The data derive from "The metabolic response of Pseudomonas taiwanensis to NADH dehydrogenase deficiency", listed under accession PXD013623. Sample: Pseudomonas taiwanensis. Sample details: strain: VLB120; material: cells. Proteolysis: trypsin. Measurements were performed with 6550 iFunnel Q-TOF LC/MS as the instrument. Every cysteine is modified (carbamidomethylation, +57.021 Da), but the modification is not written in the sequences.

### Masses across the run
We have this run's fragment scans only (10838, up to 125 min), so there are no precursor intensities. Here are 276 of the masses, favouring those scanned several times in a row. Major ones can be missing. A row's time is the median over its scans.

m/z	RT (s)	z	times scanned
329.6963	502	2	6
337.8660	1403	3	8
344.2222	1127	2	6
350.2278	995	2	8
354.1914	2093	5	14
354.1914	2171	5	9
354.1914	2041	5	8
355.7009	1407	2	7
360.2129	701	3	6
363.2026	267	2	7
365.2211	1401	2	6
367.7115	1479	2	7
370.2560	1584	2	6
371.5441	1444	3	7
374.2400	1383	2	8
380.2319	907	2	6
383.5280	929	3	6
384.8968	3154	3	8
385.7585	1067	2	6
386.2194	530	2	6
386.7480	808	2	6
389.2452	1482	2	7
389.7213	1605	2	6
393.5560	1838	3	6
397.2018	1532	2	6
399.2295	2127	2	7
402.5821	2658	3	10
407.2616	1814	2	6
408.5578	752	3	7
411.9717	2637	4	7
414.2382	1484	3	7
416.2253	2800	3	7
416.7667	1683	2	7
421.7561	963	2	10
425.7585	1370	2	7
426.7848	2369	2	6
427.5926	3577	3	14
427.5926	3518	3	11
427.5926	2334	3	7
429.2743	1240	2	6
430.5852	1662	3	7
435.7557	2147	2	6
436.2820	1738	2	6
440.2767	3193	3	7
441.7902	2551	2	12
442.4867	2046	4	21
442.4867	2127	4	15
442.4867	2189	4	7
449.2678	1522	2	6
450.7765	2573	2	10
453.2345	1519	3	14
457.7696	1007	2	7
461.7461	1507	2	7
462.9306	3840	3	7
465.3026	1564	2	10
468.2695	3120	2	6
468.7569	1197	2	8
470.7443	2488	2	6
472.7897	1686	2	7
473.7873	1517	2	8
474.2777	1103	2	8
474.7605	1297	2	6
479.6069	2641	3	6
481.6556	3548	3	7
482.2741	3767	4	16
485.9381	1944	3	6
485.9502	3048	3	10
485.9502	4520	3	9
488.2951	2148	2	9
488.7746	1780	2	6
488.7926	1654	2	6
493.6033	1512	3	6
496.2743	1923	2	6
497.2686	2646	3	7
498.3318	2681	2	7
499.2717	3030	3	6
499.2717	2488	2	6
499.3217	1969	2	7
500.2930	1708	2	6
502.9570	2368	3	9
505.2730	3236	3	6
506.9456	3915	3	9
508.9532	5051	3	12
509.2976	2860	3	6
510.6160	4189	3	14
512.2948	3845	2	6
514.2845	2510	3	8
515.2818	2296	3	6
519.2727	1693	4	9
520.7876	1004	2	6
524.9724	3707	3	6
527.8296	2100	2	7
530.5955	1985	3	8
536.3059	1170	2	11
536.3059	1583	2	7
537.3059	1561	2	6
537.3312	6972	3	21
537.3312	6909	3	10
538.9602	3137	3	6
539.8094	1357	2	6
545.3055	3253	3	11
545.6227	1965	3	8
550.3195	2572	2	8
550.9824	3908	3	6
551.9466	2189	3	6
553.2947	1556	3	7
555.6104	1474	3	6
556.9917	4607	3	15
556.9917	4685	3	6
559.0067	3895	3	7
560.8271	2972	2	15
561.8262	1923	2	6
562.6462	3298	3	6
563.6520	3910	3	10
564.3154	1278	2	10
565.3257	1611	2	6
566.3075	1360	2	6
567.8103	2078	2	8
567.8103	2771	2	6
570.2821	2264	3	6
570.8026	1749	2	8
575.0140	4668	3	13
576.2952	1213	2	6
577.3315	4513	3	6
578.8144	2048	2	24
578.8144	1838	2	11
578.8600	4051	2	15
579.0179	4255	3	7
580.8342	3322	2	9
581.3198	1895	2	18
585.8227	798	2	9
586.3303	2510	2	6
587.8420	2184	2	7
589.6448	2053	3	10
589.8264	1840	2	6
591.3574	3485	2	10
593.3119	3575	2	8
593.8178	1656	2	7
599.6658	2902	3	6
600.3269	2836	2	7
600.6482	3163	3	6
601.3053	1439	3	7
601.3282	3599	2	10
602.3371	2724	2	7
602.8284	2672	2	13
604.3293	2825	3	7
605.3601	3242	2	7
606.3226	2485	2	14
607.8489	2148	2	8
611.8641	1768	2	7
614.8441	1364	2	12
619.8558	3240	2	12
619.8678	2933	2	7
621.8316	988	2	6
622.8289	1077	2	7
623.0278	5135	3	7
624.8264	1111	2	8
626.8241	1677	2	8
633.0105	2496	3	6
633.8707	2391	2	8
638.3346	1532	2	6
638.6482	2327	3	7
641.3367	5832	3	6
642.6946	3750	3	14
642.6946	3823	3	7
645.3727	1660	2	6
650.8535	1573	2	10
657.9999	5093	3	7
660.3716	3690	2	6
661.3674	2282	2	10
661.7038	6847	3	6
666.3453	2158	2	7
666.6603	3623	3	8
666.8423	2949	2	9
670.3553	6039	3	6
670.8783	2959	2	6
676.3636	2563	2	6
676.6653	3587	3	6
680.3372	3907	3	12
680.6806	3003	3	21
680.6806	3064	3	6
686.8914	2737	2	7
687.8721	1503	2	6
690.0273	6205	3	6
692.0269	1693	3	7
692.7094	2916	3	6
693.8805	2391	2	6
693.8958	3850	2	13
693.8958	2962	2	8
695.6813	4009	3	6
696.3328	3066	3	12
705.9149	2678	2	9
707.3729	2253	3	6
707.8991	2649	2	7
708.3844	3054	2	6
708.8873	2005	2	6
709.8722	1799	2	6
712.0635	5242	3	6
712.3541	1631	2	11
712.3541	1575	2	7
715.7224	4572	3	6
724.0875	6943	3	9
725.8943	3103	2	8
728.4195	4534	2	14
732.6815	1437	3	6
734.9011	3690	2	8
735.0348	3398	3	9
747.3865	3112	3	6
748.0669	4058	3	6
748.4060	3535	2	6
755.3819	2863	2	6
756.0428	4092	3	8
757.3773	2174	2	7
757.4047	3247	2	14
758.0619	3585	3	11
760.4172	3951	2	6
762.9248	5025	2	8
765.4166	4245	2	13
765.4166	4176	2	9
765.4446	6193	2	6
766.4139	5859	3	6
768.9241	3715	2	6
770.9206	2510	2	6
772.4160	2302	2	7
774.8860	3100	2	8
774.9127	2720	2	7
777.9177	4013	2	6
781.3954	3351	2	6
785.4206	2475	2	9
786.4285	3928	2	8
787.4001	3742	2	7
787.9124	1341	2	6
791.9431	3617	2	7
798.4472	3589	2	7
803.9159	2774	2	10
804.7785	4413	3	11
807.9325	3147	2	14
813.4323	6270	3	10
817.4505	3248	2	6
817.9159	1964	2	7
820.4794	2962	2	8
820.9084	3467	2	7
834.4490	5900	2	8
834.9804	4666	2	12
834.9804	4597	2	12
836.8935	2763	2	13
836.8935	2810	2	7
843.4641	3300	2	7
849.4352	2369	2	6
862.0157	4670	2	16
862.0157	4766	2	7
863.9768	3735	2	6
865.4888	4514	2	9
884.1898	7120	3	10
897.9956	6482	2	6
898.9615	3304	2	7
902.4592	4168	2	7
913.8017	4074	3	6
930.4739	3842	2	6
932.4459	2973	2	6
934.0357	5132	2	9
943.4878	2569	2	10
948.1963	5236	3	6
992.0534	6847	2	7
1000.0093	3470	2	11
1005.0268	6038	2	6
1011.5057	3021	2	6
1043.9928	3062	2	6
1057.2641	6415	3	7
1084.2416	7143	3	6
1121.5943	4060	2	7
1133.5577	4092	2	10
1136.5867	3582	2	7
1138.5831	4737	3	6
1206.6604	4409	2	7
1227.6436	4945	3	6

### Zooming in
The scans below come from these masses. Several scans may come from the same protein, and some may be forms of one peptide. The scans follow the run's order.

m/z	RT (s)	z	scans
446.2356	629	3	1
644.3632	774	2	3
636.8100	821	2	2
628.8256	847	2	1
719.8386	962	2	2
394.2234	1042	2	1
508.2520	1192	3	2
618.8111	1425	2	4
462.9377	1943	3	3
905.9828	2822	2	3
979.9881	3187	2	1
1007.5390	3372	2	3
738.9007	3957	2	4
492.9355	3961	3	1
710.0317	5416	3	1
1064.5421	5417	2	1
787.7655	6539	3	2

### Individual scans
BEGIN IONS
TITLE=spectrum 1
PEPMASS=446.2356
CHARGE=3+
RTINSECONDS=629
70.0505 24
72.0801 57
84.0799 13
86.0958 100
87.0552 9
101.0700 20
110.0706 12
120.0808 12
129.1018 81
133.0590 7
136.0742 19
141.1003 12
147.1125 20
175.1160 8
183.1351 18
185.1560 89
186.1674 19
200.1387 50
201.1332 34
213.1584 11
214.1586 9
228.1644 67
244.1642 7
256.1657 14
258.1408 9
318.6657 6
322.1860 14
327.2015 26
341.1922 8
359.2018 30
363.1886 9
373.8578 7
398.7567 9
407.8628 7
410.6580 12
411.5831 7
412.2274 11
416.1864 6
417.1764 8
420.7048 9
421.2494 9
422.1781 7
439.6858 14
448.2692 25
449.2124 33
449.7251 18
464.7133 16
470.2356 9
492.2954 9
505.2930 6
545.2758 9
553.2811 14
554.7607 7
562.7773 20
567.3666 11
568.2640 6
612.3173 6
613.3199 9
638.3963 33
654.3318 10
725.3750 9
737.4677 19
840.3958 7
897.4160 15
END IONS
Explained peaks: y1 175.1160, y3 359.2018, y5 553.2811, y6 654.3318, y7 725.3750, y7++ 363.1886, y8 840.3958, y8++ 420.7048, y9 897.4160, y9++ 449.2124, y11++ 562.7773, y12++ 612.3173, b2 213.1584, b3 327.2015, y3-H2O 341.1922, y6-H2O++ 318.6657, Imm-V 72.0801, Imm-L/I 86.0958, Imm-N 87.0552, Imm-H 110.0706
Top hit: LVNLGN(+0.98)ATGHPSR
Estimated probability: 99%
Also possible: n/a
Source protein: Adenosylhomocysteinase (ahcY, A0ABR6V2R6)

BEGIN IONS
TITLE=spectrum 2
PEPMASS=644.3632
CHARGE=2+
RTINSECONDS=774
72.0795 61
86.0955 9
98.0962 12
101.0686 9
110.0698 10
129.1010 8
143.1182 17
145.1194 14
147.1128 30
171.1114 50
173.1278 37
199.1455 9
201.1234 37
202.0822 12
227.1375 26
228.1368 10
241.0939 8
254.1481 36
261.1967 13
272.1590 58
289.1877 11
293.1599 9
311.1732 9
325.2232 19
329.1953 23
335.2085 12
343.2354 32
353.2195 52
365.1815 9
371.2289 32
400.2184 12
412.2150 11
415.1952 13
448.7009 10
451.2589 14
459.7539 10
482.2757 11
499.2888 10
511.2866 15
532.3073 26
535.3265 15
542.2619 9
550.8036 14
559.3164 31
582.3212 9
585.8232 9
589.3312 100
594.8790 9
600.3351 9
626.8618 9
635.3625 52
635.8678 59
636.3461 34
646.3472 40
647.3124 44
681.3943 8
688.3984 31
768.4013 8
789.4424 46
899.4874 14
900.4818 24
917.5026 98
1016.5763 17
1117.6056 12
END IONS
Explained peaks: y1 147.1128, y6 532.3073, y7 589.3312, y8 688.3984, y9 789.4424, y10 917.5026, y11 1016.5763, y12 1117.6056, y12++ 559.3164, b2 171.1114, b3 272.1590, b4 371.2289, b5 499.2888, b6 600.3351, b10 900.4818, y1-H2O 129.1010, y10-H2O 899.4874, y12-NH3++ 550.8036, y13-H2O++ 585.8232, b3-H2O 254.1481, b4-H2O 353.2195, b6-H2O 582.3212, b7-H2O 681.3943, a2 143.1182, a4 343.2354, parent-H2O++ 635.3625, internal TV-CO 173.1278, internal TV 201.1234, internal GGS 202.0822, internal ATVQ 400.2184, Imm-V 72.0795, Imm-L/I 86.0955, parent-H2O++ iso1 635.8678
Top hit: VATVQTVGGSGALK
Estimated probability: 99%
Also possible: n/a
Source protein: Aminotransferase (HU747_23775, A0ABR6VDJ5)

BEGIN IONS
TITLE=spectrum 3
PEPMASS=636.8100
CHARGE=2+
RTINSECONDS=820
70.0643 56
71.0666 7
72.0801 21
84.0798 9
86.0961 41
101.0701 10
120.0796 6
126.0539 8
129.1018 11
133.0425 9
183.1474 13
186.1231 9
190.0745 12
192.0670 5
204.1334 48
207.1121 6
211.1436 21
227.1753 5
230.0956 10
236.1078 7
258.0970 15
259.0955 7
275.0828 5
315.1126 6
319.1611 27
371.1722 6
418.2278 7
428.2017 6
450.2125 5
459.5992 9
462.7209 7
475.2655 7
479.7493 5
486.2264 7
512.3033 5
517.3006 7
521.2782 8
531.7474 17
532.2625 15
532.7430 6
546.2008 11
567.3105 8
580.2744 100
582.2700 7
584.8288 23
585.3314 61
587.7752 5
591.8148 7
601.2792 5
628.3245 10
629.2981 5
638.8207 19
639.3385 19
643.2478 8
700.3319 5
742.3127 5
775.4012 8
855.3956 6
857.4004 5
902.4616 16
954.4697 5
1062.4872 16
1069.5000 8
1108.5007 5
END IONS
Explained peaks: y2 204.1334, y3 319.1611, y4 418.2278, y5 517.3006, y9 902.4616, y10 1062.4872, y10++ 531.7474, y11++ 580.2744, b2 211.1436, b3 371.1722, b4 428.2017, b8 855.3956, b9 954.4697, b10 1069.5000, y1-H2O 129.1018, y2-H2O 186.1231, y6-NH3 628.3245, b11-H2O 1108.5007, a2 183.1474, internal PCG 315.1126, internal PCGAEQ 643.2478, Imm-P 70.0643, Imm-V 72.0801, Imm-K-NH3 84.0798, Imm-L/I 86.0961, Imm-Q 101.0701, Imm-C(cam) 133.0425, Imm-P iso1 71.0666
Top hit: LPCGAEQVVDGK
Estimated probability: 99%
Also possible: n/a
Source protein: WG repeat-containing protein (HU747_22585, A0ABR6VDZ6)

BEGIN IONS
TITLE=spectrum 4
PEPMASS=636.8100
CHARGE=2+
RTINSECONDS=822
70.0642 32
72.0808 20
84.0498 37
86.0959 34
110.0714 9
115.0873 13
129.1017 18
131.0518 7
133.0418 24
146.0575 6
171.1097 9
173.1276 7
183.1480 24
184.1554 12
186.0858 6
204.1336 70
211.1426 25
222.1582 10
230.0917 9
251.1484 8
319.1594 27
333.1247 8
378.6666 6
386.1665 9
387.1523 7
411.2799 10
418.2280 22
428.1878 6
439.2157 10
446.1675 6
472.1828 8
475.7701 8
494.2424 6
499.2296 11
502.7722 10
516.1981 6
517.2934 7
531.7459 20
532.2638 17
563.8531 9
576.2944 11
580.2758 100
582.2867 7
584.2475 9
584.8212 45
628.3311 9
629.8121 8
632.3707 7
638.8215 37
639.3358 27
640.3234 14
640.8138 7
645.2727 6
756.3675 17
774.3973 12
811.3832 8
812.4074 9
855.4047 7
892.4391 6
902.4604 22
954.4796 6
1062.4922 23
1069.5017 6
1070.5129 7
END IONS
The same precursor as scan 3 and at about the same time. The peaks in common include that scan's y2, y3, y4, y5, y9, y10, y10++ and y11++.
Explained peaks: y2 204.1336, y3 319.1594, y4 418.2280, y5 517.2934, y7 774.3973, y9 902.4604, y10 1062.4922, y10++ 531.7459, y11++ 580.2758, b2 211.1426, b4 428.1878, b5 499.2296, b8 855.4047, b9 954.4796, b10 1069.5017, y1-H2O 129.1017, y6-NH3 628.3311, a2 183.1480, internal GAEQ 386.1665, Imm-P 70.0642, Imm-V 72.0808, Imm-L/I 86.0959, Imm-C(cam) 133.0418, b10 iso1 1070.5129
Top hit: LPCGAEQVVDGK
Estimated probability: 99%
Also possible: n/a
Source protein: WG repeat-containing protein (HU747_22585, A0ABR6VDZ6)

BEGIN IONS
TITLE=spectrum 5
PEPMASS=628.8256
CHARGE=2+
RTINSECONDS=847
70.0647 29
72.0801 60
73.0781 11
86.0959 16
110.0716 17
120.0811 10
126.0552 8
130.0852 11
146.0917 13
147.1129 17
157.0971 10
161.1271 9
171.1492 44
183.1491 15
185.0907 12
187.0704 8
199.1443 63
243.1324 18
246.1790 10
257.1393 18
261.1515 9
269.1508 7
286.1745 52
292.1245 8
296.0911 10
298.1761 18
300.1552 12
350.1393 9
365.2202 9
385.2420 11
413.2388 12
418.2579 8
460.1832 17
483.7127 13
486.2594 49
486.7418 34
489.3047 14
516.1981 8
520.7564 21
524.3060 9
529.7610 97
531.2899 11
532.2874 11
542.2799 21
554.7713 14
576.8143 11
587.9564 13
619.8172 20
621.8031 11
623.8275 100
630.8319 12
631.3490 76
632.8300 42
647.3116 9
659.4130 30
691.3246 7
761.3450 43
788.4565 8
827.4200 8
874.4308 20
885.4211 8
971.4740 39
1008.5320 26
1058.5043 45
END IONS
Explained peaks: y5 531.2899, y7 761.3450, y8 874.4308, y9 971.4740, y10 1058.5043, y10++ 529.7610, b2 199.1443, b3 286.1745, b8 827.4200, y10-H2O++ 520.7564, b4-H2O 365.2202, a2 171.1492, parent-H2O++ 619.8172, internal SP-CO 157.0971, internal SP 185.0907, internal SPI 298.1761, Imm-P 70.0647, Imm-V 72.0801, Imm-L/I 86.0959
Top hit: VVSPIDDTPASR
Estimated probability: 99%
Also possible: n/a
Source protein: S41 family peptidase (ICN73_08440, A0A7L9GK65)

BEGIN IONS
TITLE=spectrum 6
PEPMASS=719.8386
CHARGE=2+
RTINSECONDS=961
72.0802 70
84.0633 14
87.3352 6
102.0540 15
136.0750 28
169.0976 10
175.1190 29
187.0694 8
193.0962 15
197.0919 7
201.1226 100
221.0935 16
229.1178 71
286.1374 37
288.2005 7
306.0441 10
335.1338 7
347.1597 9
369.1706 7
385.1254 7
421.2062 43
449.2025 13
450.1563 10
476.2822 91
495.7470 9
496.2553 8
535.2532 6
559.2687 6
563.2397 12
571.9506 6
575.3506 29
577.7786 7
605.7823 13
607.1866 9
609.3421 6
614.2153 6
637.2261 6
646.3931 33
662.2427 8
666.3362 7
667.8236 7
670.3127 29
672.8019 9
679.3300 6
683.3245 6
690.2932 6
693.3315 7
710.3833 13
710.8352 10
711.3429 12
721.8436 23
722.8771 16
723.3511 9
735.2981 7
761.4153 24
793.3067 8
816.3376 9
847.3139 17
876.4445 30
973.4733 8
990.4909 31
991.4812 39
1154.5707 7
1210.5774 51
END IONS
Explained peaks: y1 175.1190, y2 288.2005, y4 476.2822, y5 575.3506, y6 646.3931, y7 761.4153, y8 876.4445, y9 990.4909, y9++ 495.7470, y11 1210.5774, y11++ 605.7823, y12++ 670.3127, b2 229.1178, b3 286.1374, b4 449.2025, b5 563.2397, b7 793.3067, y9-NH3 973.4733, b8-NH3 847.3139, a2 201.1226, a4 421.2062, a5 535.2532, parent-H2O++ 710.8352, parent-NH3++ 711.3429, internal EG 187.0694, internal GY-CO 193.0962, internal GY 221.0935, internal GYN 335.1338, Imm-V 72.0802, Imm-E 102.0540, Imm-Y 136.0750
Top hit: VEGYNDDAVSTLR
Estimated probability: 99%
Also possible: n/a
Source protein: WG repeat-containing protein (HU747_22585, A0ABR6VDZ6)

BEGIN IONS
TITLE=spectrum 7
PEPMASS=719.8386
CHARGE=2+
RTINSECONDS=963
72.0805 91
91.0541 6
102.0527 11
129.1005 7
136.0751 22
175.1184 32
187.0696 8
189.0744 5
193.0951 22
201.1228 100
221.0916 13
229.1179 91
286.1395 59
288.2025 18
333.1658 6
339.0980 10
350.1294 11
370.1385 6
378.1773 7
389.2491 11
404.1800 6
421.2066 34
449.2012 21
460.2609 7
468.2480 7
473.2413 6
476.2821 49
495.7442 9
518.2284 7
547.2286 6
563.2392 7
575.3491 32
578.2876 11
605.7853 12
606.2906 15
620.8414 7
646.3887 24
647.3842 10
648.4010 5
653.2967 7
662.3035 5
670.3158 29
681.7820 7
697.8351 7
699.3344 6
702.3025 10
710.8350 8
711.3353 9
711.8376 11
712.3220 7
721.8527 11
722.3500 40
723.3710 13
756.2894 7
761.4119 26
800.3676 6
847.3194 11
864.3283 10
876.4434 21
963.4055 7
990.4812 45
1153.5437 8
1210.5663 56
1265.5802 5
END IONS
Same precursor as scan 6 and at about the same time. The peaks in common include scan 6's y5, y6, y7, y8, y9, y9++, y11 and y11++.
Explained peaks: y1 175.1184, y2 288.2025, y3 389.2491, y4 476.2821, y5 575.3491, y6 646.3887, y7 761.4119, y8 876.4434, y9 990.4812, y9++ 495.7442, y10 1153.5437, y11 1210.5663, y11++ 605.7853, b2 229.1179, b3 286.1395, b4 449.2012, b5 563.2392, b8 864.3283, b9 963.4055, a2 201.1228, a4 421.2066, parent-H2O++ 710.8350, parent-NH3++ 711.3353, internal EG 187.0696, internal GY-CO 193.0951, internal GY 221.0916, Imm-V 72.0805, Imm-Y 136.0751, y11++ iso1 606.2906, parent-NH3++ iso1 711.8376
Top hit: VEGYNDDAVSTLR
Estimated probability: 99%
Also possible: n/a
Source protein: WG repeat-containing protein (HU747_22585, A0ABR6VDZ6)

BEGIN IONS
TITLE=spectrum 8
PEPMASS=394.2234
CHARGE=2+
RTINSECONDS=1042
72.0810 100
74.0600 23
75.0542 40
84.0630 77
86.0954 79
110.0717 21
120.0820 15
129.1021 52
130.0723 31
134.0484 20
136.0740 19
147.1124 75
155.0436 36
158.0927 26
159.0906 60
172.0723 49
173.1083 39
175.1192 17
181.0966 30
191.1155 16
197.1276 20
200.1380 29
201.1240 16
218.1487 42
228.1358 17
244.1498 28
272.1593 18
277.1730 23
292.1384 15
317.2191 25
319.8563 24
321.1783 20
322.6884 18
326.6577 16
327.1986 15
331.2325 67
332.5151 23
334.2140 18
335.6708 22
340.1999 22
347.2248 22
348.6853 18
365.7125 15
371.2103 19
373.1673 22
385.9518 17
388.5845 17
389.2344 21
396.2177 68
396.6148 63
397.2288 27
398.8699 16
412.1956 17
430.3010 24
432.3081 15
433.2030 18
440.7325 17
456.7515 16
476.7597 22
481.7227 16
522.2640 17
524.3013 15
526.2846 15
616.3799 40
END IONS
Explained peaks: y1 147.1124, y2 218.1487, y3 331.2325, y4 430.3010, y5 616.3799, y6++ 365.7125, b2 172.0723, y1-H2O 129.1021, y2-H2O 200.1380, y2-NH3 201.1240, b2-NH3 155.0436, Imm-V 72.0810, Imm-L/I 86.0954, Imm-W 159.0906
Top hit: GNWVLAK
Estimated probability: 98%
Also possible: n/a
Source protein: WG repeat-containing protein (HU747_22585, A0ABR6VDZ6)

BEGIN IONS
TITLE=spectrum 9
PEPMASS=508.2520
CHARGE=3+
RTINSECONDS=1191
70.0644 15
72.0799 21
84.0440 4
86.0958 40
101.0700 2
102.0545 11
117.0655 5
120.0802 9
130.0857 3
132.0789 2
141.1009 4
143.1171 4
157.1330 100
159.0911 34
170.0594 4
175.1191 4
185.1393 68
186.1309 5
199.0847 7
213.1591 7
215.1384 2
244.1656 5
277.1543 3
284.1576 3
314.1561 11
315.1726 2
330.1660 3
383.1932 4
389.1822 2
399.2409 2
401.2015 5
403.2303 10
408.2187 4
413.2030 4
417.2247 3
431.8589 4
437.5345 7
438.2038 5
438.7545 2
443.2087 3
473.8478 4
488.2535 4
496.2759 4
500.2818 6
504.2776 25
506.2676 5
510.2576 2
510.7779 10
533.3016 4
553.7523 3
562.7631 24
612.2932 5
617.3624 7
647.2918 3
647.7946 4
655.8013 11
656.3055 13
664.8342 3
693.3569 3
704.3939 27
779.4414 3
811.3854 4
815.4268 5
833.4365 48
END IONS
Explained peaks: y2 244.1656, y5 612.2932, y7 811.3854, y10++ 562.7631, y11++ 655.8013, y11+++ 437.5345, b2 213.1591, b3 399.2409, y1-NH3 130.0857, y10-H2O++ 553.7523, y11-NH3++ 647.2918, Imm-P 70.0644, Imm-V 72.0799, Imm-Q-NH3 84.0440, Imm-L/I 86.0958, Imm-Q 101.0700, Imm-W 159.0911, y11-NH3++ iso1 647.7946, y11++ iso1 656.3055
Top hit: VLWPTDAQAHCPK
Estimated probability: 50%
Also possible: n/a
Source protein: WG repeat-containing protein (HU747_22585, A0ABR6VDZ6), if the peptide is right

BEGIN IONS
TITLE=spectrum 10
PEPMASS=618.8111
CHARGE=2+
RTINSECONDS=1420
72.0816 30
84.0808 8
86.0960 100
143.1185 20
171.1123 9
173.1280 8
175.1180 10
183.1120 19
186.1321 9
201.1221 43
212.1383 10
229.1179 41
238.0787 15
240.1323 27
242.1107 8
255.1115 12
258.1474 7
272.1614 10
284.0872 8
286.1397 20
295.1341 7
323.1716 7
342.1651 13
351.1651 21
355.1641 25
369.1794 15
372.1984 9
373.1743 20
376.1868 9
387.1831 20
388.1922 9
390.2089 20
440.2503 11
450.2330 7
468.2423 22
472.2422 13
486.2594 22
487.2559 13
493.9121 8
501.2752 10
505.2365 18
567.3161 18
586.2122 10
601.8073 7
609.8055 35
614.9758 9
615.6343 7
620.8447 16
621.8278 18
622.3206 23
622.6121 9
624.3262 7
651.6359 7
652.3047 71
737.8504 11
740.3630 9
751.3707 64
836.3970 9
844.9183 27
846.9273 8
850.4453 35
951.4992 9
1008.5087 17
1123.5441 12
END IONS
Explained peaks: y1 175.1180, y3 390.2089, y4 505.2365, y5 652.3047, y6 751.3707, y6++ 376.1868, y7 850.4453, y8 951.4992, y9 1008.5087, y10 1123.5441, b2 229.1179, b3 286.1397, b4 387.1831, b5 486.2594, y3-H2O 372.1984, b4-H2O 369.1794, b5-H2O 468.2423, b6-H2O 567.3161, a2 201.1221, a3 258.1474, parent-H2O++ 609.8055, internal DGTV 373.1743, Imm-V 72.0816, Imm-L/I 86.0960
Top hit: LDGTVVFDTNR
Estimated probability: 99%
Also possible: n/a
Source protein: WG repeat-containing protein (HU747_22585, A0ABR6VDZ6)

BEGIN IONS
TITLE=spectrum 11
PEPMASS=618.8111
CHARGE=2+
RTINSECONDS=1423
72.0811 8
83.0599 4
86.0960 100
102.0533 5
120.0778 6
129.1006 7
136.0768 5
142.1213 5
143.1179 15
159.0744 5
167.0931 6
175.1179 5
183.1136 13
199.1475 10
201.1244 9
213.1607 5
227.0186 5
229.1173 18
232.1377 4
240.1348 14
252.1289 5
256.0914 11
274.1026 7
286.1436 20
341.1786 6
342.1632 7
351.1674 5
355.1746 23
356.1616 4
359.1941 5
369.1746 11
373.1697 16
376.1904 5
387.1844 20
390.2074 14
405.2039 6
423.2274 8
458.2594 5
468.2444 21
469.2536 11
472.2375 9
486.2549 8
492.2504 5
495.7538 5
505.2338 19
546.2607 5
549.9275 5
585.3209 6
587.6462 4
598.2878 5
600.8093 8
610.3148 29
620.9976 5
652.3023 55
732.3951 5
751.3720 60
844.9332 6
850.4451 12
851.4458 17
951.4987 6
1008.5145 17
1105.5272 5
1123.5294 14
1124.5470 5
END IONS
The same precursor as scan 10 and at about the same time. Recurring here: scan 10's y4, y5, y6, y6++, y7, y8, y9 and y10.
Explained peaks: y1 175.1179, y3 390.2074, y4 505.2338, y5 652.3023, y6 751.3720, y6++ 376.1904, y7 850.4451, y8 951.4987, y9 1008.5145, y10 1123.5294, b2 229.1173, b3 286.1436, b4 387.1844, b5 486.2549, b6 585.3209, b7 732.3951, y9-H2O++ 495.7538, y10-H2O 1105.5272, b4-H2O 369.1746, b5-H2O 468.2444, a2 201.1244, a4 359.1941, a5 458.2594, internal GT 159.0744, internal DGT-H2O 256.0914, internal DGT 274.1026, internal DGTV 373.1697, Imm-V 72.0811, Imm-L/I 86.0960, Imm-F 120.0778
Top hit: LDGTVVFDTNR
Estimated probability: 99%
Also possible: n/a
Source protein: WG repeat-containing protein (HU747_22585, A0ABR6VDZ6)

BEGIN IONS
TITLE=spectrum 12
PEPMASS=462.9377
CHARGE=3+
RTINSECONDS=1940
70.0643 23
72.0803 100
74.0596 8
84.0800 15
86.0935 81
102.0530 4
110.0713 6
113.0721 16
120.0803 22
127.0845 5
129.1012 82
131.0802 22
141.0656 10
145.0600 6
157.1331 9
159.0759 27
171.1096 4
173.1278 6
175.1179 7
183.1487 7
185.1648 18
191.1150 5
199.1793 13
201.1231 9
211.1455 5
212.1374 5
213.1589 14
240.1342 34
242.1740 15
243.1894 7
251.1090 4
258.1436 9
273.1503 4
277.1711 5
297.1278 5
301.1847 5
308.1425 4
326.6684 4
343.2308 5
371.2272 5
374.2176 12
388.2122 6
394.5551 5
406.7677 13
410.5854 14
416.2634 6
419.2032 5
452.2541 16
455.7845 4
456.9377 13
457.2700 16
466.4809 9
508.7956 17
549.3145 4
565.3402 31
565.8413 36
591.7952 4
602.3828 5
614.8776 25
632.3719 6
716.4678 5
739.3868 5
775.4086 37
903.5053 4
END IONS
Explained peaks: y1 175.1179, y4 549.3145, y6 775.4086, y6++ 388.2122, y7 903.5053, y7++ 452.2541, y8++ 508.7956, y9++ 565.3402, y10++ 614.8776, b2 159.0759, b3 258.1436, b4 371.2272, b2-H2O 141.0656, b3-H2O 240.1342, a2 131.0802, a4 343.2308, parent-H2O+++ 456.9377, parent-NH3+++ 457.2700, internal TV-CO 173.1278, internal VL-CO 185.1648, internal TV 201.1231, internal VL 213.1589, Imm-P 70.0643, Imm-V 72.0803, Imm-T 74.0596, Imm-K-NH3 84.0800, Imm-L/I 86.0935, Imm-F 120.0803, y9++ iso1 565.8413
Top hit: GTVLIKPEQFVR
Estimated probability: 99%
Also possible: n/a
Source protein: WG repeat-containing protein (HU747_22585, A0ABR6VDZ6)

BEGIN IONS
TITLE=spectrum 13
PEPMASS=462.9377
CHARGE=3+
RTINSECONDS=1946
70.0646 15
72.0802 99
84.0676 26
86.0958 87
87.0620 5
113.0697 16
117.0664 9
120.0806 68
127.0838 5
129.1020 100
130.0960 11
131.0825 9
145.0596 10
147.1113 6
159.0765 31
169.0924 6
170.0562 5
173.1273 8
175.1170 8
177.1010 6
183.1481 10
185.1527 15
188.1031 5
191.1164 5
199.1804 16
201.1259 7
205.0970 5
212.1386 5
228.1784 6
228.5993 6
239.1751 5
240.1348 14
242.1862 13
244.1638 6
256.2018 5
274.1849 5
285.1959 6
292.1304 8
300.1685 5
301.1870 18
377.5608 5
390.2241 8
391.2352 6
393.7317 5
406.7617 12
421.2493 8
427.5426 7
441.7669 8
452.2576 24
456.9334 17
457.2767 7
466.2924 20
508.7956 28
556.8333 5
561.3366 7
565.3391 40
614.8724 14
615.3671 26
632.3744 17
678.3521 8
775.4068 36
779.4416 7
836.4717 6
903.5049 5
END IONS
The same precursor as scan 12 and at about the same time. Recurring here: that scan's b2, y1, y6, y7, y7++, y8++, y9++ and y10++.
Explained peaks: y1 175.1170, y2 274.1849, y3 421.2493, y5 678.3521, y6 775.4068, y7 903.5049, y7++ 452.2576, y8++ 508.7956, y9++ 565.3391, y10++ 614.8724, b2 159.0765, y9-NH3++ 556.8333, b3-H2O 240.1348, a2 131.0825, parent-H2O+++ 456.9334, internal IK 242.1862, Imm-P 70.0646, Imm-V 72.0802, Imm-L/I 86.0958, Imm-F 120.0806
Top hit: GTVLIKPEQFVR
Estimated probability: 99%
Also possible: n/a
Source protein: WG repeat-containing protein (HU747_22585, A0ABR6VDZ6)
Probable co-eluting peptide: SGFAFIGPK (2+, m/z 462.25): b2 145.0596, y1 147.1113, y2 244.1638, b3 292.1304, y3 301.1870, y5 561.3366, y6 632.3744, y7 779.4416

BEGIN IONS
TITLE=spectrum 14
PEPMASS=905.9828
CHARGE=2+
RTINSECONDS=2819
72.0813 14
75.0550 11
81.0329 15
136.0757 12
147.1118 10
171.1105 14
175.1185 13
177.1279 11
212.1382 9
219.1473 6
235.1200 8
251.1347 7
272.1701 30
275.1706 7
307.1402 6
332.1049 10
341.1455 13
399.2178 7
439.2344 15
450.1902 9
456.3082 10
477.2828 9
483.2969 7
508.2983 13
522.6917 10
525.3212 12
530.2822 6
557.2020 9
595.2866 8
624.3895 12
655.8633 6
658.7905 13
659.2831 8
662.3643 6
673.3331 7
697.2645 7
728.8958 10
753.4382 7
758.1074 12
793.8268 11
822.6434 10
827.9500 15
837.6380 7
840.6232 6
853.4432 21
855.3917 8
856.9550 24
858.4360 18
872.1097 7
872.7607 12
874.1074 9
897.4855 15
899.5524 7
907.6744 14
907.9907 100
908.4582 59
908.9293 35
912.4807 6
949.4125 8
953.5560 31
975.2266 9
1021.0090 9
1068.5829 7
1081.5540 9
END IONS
Explained peaks: -
Top hit: no peptide assigned

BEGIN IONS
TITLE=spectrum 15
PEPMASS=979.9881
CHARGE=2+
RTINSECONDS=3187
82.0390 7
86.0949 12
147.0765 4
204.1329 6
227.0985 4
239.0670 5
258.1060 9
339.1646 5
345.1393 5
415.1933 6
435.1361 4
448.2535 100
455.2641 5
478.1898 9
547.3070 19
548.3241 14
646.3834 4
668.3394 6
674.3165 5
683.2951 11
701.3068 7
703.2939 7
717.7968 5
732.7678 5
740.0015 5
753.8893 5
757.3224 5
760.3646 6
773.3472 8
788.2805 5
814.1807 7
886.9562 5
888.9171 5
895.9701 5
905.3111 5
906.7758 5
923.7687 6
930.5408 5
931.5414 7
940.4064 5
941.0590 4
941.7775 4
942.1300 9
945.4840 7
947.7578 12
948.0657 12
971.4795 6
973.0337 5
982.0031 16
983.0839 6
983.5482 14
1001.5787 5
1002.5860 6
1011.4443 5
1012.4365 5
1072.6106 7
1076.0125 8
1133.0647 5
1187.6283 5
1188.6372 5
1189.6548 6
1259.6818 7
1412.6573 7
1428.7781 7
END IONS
Explained peaks: y2 204.1329, y4 448.2535, y6 646.3834, y9 930.5408, y10 1001.5787, y11 1072.6106, y12 1187.6283, y15 1428.7781, y19++ 886.9562, b3 258.1060, b8 701.3068, b16 1412.6573, b8-H2O 683.2951, b11-H2O 940.4064, b12-H2O 1011.4443, parent-NH3++ 971.4795, internal AEGS 345.1393, Imm-L/I 86.0949, y10 iso1 1002.5860, y12 iso1 1188.6372
Top hit: EGAEGSGLADAAGNLVVPFGK
Estimated probability: 99%
Also possible: n/a
Source protein: WG repeat-containing protein (HU747_22585, A0ABR6VDZ6)

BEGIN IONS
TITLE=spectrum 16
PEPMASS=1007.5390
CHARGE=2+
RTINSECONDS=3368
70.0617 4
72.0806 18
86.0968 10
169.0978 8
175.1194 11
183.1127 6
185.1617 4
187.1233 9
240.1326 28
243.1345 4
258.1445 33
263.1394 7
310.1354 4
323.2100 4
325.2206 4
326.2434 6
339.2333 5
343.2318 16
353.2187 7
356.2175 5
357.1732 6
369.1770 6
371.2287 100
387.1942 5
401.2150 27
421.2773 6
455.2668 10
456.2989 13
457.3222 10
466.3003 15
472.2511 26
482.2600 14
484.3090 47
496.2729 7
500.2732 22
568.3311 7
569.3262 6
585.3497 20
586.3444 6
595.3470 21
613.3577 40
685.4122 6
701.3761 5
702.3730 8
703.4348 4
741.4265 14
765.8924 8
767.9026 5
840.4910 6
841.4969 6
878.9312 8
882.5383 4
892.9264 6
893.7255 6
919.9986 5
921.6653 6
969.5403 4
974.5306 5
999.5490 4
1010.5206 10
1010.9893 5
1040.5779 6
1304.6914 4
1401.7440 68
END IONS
Explained peaks: y1 175.1194, y3 401.2150, y4 472.2511, y7 741.4265, y8 840.4910, y9 969.5403, y10 1040.5779, y12 1304.6914, y13 1401.7440, y13++ 701.3761, y14++ 765.8924, b3 258.1445, b4 371.2287, b5 484.3090, b6 613.3577, b9 974.5306, y17-NH3++ 919.9986, b3-H2O 240.1326, b4-H2O 353.2187, b5-H2O 466.3003, b6-H2O 595.3470, a4 343.2318, internal AP 169.0978, internal IE 243.1345, internal VLI 326.2434, internal LIE 356.2175, Imm-V 72.0806, Imm-L/I 86.0968, y8 iso1 841.4969
Top hit: GTVLIEPTYAEVGVLAPER
Estimated probability: 99%
Also possible: n/a
Source protein: WG repeat-containing protein (HU747_22585, A0ABR6VDZ6)

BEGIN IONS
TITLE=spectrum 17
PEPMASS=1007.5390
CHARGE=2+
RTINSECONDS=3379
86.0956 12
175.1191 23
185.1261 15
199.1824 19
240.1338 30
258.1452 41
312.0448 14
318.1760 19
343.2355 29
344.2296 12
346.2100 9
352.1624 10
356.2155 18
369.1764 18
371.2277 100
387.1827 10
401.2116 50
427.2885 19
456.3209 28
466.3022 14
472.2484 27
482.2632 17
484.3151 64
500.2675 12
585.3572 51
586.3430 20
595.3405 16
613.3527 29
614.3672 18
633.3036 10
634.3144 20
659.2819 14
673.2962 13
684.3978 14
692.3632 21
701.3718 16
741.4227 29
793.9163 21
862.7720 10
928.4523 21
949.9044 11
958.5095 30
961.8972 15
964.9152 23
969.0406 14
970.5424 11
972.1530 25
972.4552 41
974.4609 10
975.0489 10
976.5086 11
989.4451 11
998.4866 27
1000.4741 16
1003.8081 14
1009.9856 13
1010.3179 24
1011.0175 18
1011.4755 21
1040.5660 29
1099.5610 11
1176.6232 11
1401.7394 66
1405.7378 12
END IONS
Same precursor as scan 16 and at about the same time. Shared peaks include that scan's b6, y1, y3, y4, y7, y10, y13 and y13++.
Explained peaks: y1 175.1191, y3 401.2116, y4 472.2484, y6 684.3978, y7 741.4227, y10 1040.5660, y13 1401.7394, y13++ 701.3718, b3 258.1452, b4 371.2277, b5 484.3151, b6 613.3527, y13-H2O++ 692.3632, b3-H2O 240.1338, b5-H2O 466.3022, b6-H2O 595.3405, a4 343.2355, a6 585.3572, internal LA 185.1261, internal LIE 356.2155, internal TVLI 427.2885, Imm-L/I 86.0956
Top hit: GTVLIEPTYAEVGVLAPER
Estimated probability: 99%
Also possible: n/a
Source protein: WG repeat-containing protein (HU747_22585, A0ABR6VDZ6)

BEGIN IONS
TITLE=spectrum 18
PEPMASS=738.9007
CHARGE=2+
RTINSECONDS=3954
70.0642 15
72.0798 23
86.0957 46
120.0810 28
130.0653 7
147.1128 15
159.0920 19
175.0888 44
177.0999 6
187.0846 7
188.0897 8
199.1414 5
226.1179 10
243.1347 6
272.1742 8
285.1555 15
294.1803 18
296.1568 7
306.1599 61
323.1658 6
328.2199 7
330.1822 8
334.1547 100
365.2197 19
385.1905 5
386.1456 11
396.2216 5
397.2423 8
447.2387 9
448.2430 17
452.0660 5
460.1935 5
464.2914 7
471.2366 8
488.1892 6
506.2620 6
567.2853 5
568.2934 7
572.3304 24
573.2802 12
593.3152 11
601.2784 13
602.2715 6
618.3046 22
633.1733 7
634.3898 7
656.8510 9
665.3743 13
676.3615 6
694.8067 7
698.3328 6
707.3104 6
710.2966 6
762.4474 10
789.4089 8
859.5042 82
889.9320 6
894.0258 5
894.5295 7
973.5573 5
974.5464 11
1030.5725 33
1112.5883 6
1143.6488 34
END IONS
Explained peaks: y1 147.1128, y2 294.1803, y3 365.2197, y4 464.2914, y6 634.3898, y8 762.4474, y9 859.5042, y10 973.5573, y11 1030.5725, y12 1143.6488, y12++ 572.3304, y13++ 665.3743, b2 334.1547, b3 447.2387, b5 618.3046, b11 1112.5883, y13-NH3++ 656.8510, b5-NH3 601.2784, b6-NH3 698.3328, a2 306.1599, internal PGA 226.1179, internal LGN 285.1555, internal PGAGL 396.2216, internal WLGN 471.2366, Imm-P 70.0642, Imm-V 72.0798, Imm-L/I 86.0957, Imm-F 120.0810, Imm-W 159.0920
Top hit: FWLGNPGAGLVAFK
Estimated probability: 99%
Also possible: n/a
Source protein: WG repeat-containing protein (HU747_22585, A0ABR6VDZ6)

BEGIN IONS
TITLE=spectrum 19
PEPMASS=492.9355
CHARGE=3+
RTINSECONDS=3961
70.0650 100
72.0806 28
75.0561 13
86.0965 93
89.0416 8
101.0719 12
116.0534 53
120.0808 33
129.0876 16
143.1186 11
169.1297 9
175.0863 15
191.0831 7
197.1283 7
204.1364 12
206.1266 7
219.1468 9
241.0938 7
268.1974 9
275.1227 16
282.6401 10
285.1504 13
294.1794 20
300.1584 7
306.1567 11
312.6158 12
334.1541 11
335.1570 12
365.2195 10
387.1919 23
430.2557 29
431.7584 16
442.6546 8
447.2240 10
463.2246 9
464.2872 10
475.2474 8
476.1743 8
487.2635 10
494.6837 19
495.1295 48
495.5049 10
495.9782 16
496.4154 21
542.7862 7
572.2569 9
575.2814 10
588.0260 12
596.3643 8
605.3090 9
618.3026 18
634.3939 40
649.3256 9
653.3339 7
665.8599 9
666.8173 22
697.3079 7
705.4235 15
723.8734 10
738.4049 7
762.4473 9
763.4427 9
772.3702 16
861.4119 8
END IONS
Same neutral mass as scan 18, at another charge and at about the same time. Shared peaks include scan 18's b2, b5, y2, y3, y4, y6 and y8.
Explained peaks: y2 294.1794, y3 365.2195, y4 464.2872, y6 634.3939, y7 705.4235, y8 762.4473, y9++ 430.2557, b2 334.1541, b5 618.3026, b7 772.3702, a2 306.1567, parent-NH3+++ 487.2635, Imm-P 70.0650, Imm-V 72.0806, Imm-L/I 86.0965, Imm-F 120.0808
Top hit: FWLGNPGAGLVAFK
Estimated probability: 99%
Also possible: n/a
Source protein: WG repeat-containing protein (HU747_22585, A0ABR6VDZ6)

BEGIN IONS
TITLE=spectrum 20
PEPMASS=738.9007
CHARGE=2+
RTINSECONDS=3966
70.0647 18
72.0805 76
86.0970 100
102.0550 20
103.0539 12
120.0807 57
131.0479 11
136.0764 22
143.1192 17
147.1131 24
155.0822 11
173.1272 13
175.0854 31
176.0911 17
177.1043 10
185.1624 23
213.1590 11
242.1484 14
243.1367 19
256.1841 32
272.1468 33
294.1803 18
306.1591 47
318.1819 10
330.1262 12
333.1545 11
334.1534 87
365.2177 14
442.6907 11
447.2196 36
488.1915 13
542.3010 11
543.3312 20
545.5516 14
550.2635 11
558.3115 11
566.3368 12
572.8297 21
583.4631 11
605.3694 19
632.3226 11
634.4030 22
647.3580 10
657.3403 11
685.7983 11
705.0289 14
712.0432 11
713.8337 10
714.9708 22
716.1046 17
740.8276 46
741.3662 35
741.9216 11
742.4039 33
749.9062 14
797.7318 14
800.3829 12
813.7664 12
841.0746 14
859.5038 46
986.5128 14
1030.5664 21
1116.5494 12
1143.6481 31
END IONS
The same precursor as scan 18 and at about the same time. The peaks in common include that scan's b2, y1, y2, y3, y9, y11 and y12.
Explained peaks: y1 147.1131, y2 294.1803, y3 365.2177, y9 859.5038, y11 1030.5664, y12 1143.6481, b2 334.1534, a2 306.1591, internal AGL 242.1484, internal VAF 318.1819, Imm-P 70.0647, Imm-V 72.0805, Imm-L/I 86.0970, Imm-F 120.0807
Top hit: FWLGNPGAGLVAFK
Estimated probability: 99%
Also possible: n/a
Source protein: WG repeat-containing protein (HU747_22585, A0ABR6VDZ6)

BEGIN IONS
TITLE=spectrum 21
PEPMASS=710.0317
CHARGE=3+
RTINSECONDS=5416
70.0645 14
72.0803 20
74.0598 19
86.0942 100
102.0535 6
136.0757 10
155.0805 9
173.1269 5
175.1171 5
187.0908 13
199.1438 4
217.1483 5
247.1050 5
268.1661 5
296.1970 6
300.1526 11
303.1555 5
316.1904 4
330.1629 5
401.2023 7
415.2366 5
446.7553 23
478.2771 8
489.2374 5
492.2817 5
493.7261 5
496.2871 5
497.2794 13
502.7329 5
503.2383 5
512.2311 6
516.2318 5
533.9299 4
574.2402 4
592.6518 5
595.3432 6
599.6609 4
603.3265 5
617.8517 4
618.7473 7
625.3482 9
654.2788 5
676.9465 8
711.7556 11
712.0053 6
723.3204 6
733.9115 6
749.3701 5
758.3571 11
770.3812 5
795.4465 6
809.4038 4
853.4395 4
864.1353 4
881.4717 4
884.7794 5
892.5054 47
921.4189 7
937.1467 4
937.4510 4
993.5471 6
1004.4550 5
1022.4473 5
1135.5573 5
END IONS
Explained peaks: y1 175.1171, y4 478.2771, y5 625.3482, y7 795.4465, y8 892.5054, y8++ 446.7553, y9 993.5471, y9++ 497.2794, b3 300.1526, b4 401.2023, b5 516.2318, b7 758.3571, b8 921.4189, b9 1022.4473, b10 1135.5573, y11-H2O++ 595.3432, y13-NH3++ 733.9115, b9-H2O 1004.4550, internal PG 155.0805, internal PGL 268.1661, internal DIT 330.1629, internal PGLF 415.2366, Imm-P 70.0645, Imm-V 72.0803, Imm-T 74.0598, Imm-L/I 86.0942, Imm-E 102.0535, Imm-Y 136.0757
Top hit: ADITDELYTLTPGLFGFVR
Estimated probability: 99%
Also possible: n/a
Source protein: WG repeat-containing protein (HU747_22585, A0ABR6VDZ6)

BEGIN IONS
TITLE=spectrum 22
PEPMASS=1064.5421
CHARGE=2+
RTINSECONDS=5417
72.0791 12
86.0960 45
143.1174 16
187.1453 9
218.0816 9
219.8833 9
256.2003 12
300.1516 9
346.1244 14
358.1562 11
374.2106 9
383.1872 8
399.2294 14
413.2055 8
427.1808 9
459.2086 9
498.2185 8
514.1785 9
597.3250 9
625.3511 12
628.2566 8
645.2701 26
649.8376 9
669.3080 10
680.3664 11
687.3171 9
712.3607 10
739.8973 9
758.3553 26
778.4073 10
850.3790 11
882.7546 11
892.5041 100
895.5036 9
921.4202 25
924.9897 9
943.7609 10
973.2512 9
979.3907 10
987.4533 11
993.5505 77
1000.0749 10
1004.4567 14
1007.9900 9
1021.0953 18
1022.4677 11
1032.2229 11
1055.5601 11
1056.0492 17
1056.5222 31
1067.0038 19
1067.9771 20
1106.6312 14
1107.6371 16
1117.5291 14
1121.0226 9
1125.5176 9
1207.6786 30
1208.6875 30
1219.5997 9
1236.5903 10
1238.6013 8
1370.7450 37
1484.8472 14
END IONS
The same neutral mass as scan 21, at another charge and at about the same time. Recurring here: that scan's b3, b7, b8, b9, y5, y8 and y9.
Explained peaks: y5 625.3511, y8 892.5041, y9 993.5505, y10 1106.6312, y11 1207.6786, y12 1370.7450, b3 300.1516, b6 645.2701, b7 758.3553, b8 921.4202, b9 1022.4677, b11 1236.5903, b4-H2O 383.1872, b5-H2O 498.2185, b9-H2O 1004.4567, b10-H2O 1117.5291, parent-NH3++ 1056.0492, internal TDE 346.1244, internal ITDE 459.2086, Imm-V 72.0791, Imm-L/I 86.0960, y10 iso1 1107.6371, y11 iso1 1208.6875
Top hit: ADITDELYTLTPGLFGFVR
Estimated probability: 90%
Also possible: n/a
Source protein: WG repeat-containing protein (HU747_22585, A0ABR6VDZ6)

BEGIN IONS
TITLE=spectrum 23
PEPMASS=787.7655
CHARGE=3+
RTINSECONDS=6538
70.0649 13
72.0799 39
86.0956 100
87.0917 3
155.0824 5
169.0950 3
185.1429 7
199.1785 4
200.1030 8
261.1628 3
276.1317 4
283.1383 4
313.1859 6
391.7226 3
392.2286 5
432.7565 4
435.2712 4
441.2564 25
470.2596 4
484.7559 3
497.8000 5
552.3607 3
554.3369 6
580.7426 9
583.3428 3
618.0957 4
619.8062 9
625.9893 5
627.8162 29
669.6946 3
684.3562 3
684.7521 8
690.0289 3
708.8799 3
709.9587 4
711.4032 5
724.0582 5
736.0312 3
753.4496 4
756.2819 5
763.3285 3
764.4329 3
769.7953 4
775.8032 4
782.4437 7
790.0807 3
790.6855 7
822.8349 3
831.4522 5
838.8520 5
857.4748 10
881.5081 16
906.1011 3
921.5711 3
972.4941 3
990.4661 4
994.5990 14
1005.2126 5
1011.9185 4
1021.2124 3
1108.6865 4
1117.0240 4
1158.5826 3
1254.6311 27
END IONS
Explained peaks: y3 435.2712, y6 857.4748, y7 972.4941, y10 1254.6311, y10++ 627.8162, y11++ 684.3562, b2 200.1030, b3 313.1859, b7 711.4032, b8 782.4437, b9 881.5081, b10 994.5990, b8-H2O 764.4329, internal PG 155.0824, internal FQ 276.1317, internal PGQ 283.1383, Imm-P 70.0649, Imm-V 72.0799, Imm-L/I 86.0956
Top hit: QALVDALAVLLPGQDFQFFLR
Estimated probability: 95%
Also possible: n/a
Source protein: Aminotransferase (HU747_23775, A0ABR6VDJ5)

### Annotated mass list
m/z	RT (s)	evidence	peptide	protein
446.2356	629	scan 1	LVNLGN(+0.98)ATGHPSR	ahcY
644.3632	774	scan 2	VATVQTVGGSGALK	Aminotransferase (A0ABR6VDJ5)
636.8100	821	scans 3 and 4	LPCGAEQVVDGK	WG repeat-containing protein (A0ABR6VDZ6)
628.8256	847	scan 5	VVSPIDDTPASR	S41 family peptidase (A0A7L9GK65)
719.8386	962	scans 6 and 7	VEGYNDDAVSTLR	WG repeat-containing protein (A0ABR6VDZ6)
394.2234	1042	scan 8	GNWVLAK	WG repeat-containing protein (A0ABR6VDZ6)
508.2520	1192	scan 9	VLWPTDAQAHCPK (only a guess)	WG repeat-containing protein (A0ABR6VDZ6), if the peptide is right
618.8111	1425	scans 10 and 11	LDGTVVFDTNR	WG repeat-containing protein (A0ABR6VDZ6)
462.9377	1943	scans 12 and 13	GTVLIKPEQFVR	WG repeat-containing protein (A0ABR6VDZ6)
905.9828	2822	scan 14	not assigned	-
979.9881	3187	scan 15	EGAEGSGLADAAGNLVVPFGK	WG repeat-containing protein (A0ABR6VDZ6)
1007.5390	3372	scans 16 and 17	GTVLIEPTYAEVGVLAPER	WG repeat-containing protein (A0ABR6VDZ6)
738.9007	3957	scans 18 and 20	FWLGNPGAGLVAFK	WG repeat-containing protein (A0ABR6VDZ6)
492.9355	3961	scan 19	FWLGNPGAGLVAFK	WG repeat-containing protein (A0ABR6VDZ6)
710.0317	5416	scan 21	ADITDELYTLTPGLFGFVR	WG repeat-containing protein (A0ABR6VDZ6)
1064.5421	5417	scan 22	ADITDELYTLTPGLFGFVR	WG repeat-containing protein (A0ABR6VDZ6)
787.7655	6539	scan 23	QALVDALAVLLPGQDFQFFLR	Aminotransferase (A0ABR6VDJ5)

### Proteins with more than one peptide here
- Scans 2 and 23: 2 peptides of Aminotransferase (HU747_23775, A0ABR6VDJ5). These scans cover residues 96-109 and 324-344 of its 398 residues.
- Scans 3, 4, 6, 7, 8, 10, 11, 12, 13, 15, 16, 17, 18, 19, 20, 21 and 22: 9 peptides of WG repeat-containing protein (HU747_22585, A0ABR6VDZ6). These scans cover residues 96-114, 179-185, 221-255, 358-376, 408-419, 473-485 and 490-512 of its 535 residues. Scan 9 may belong here too.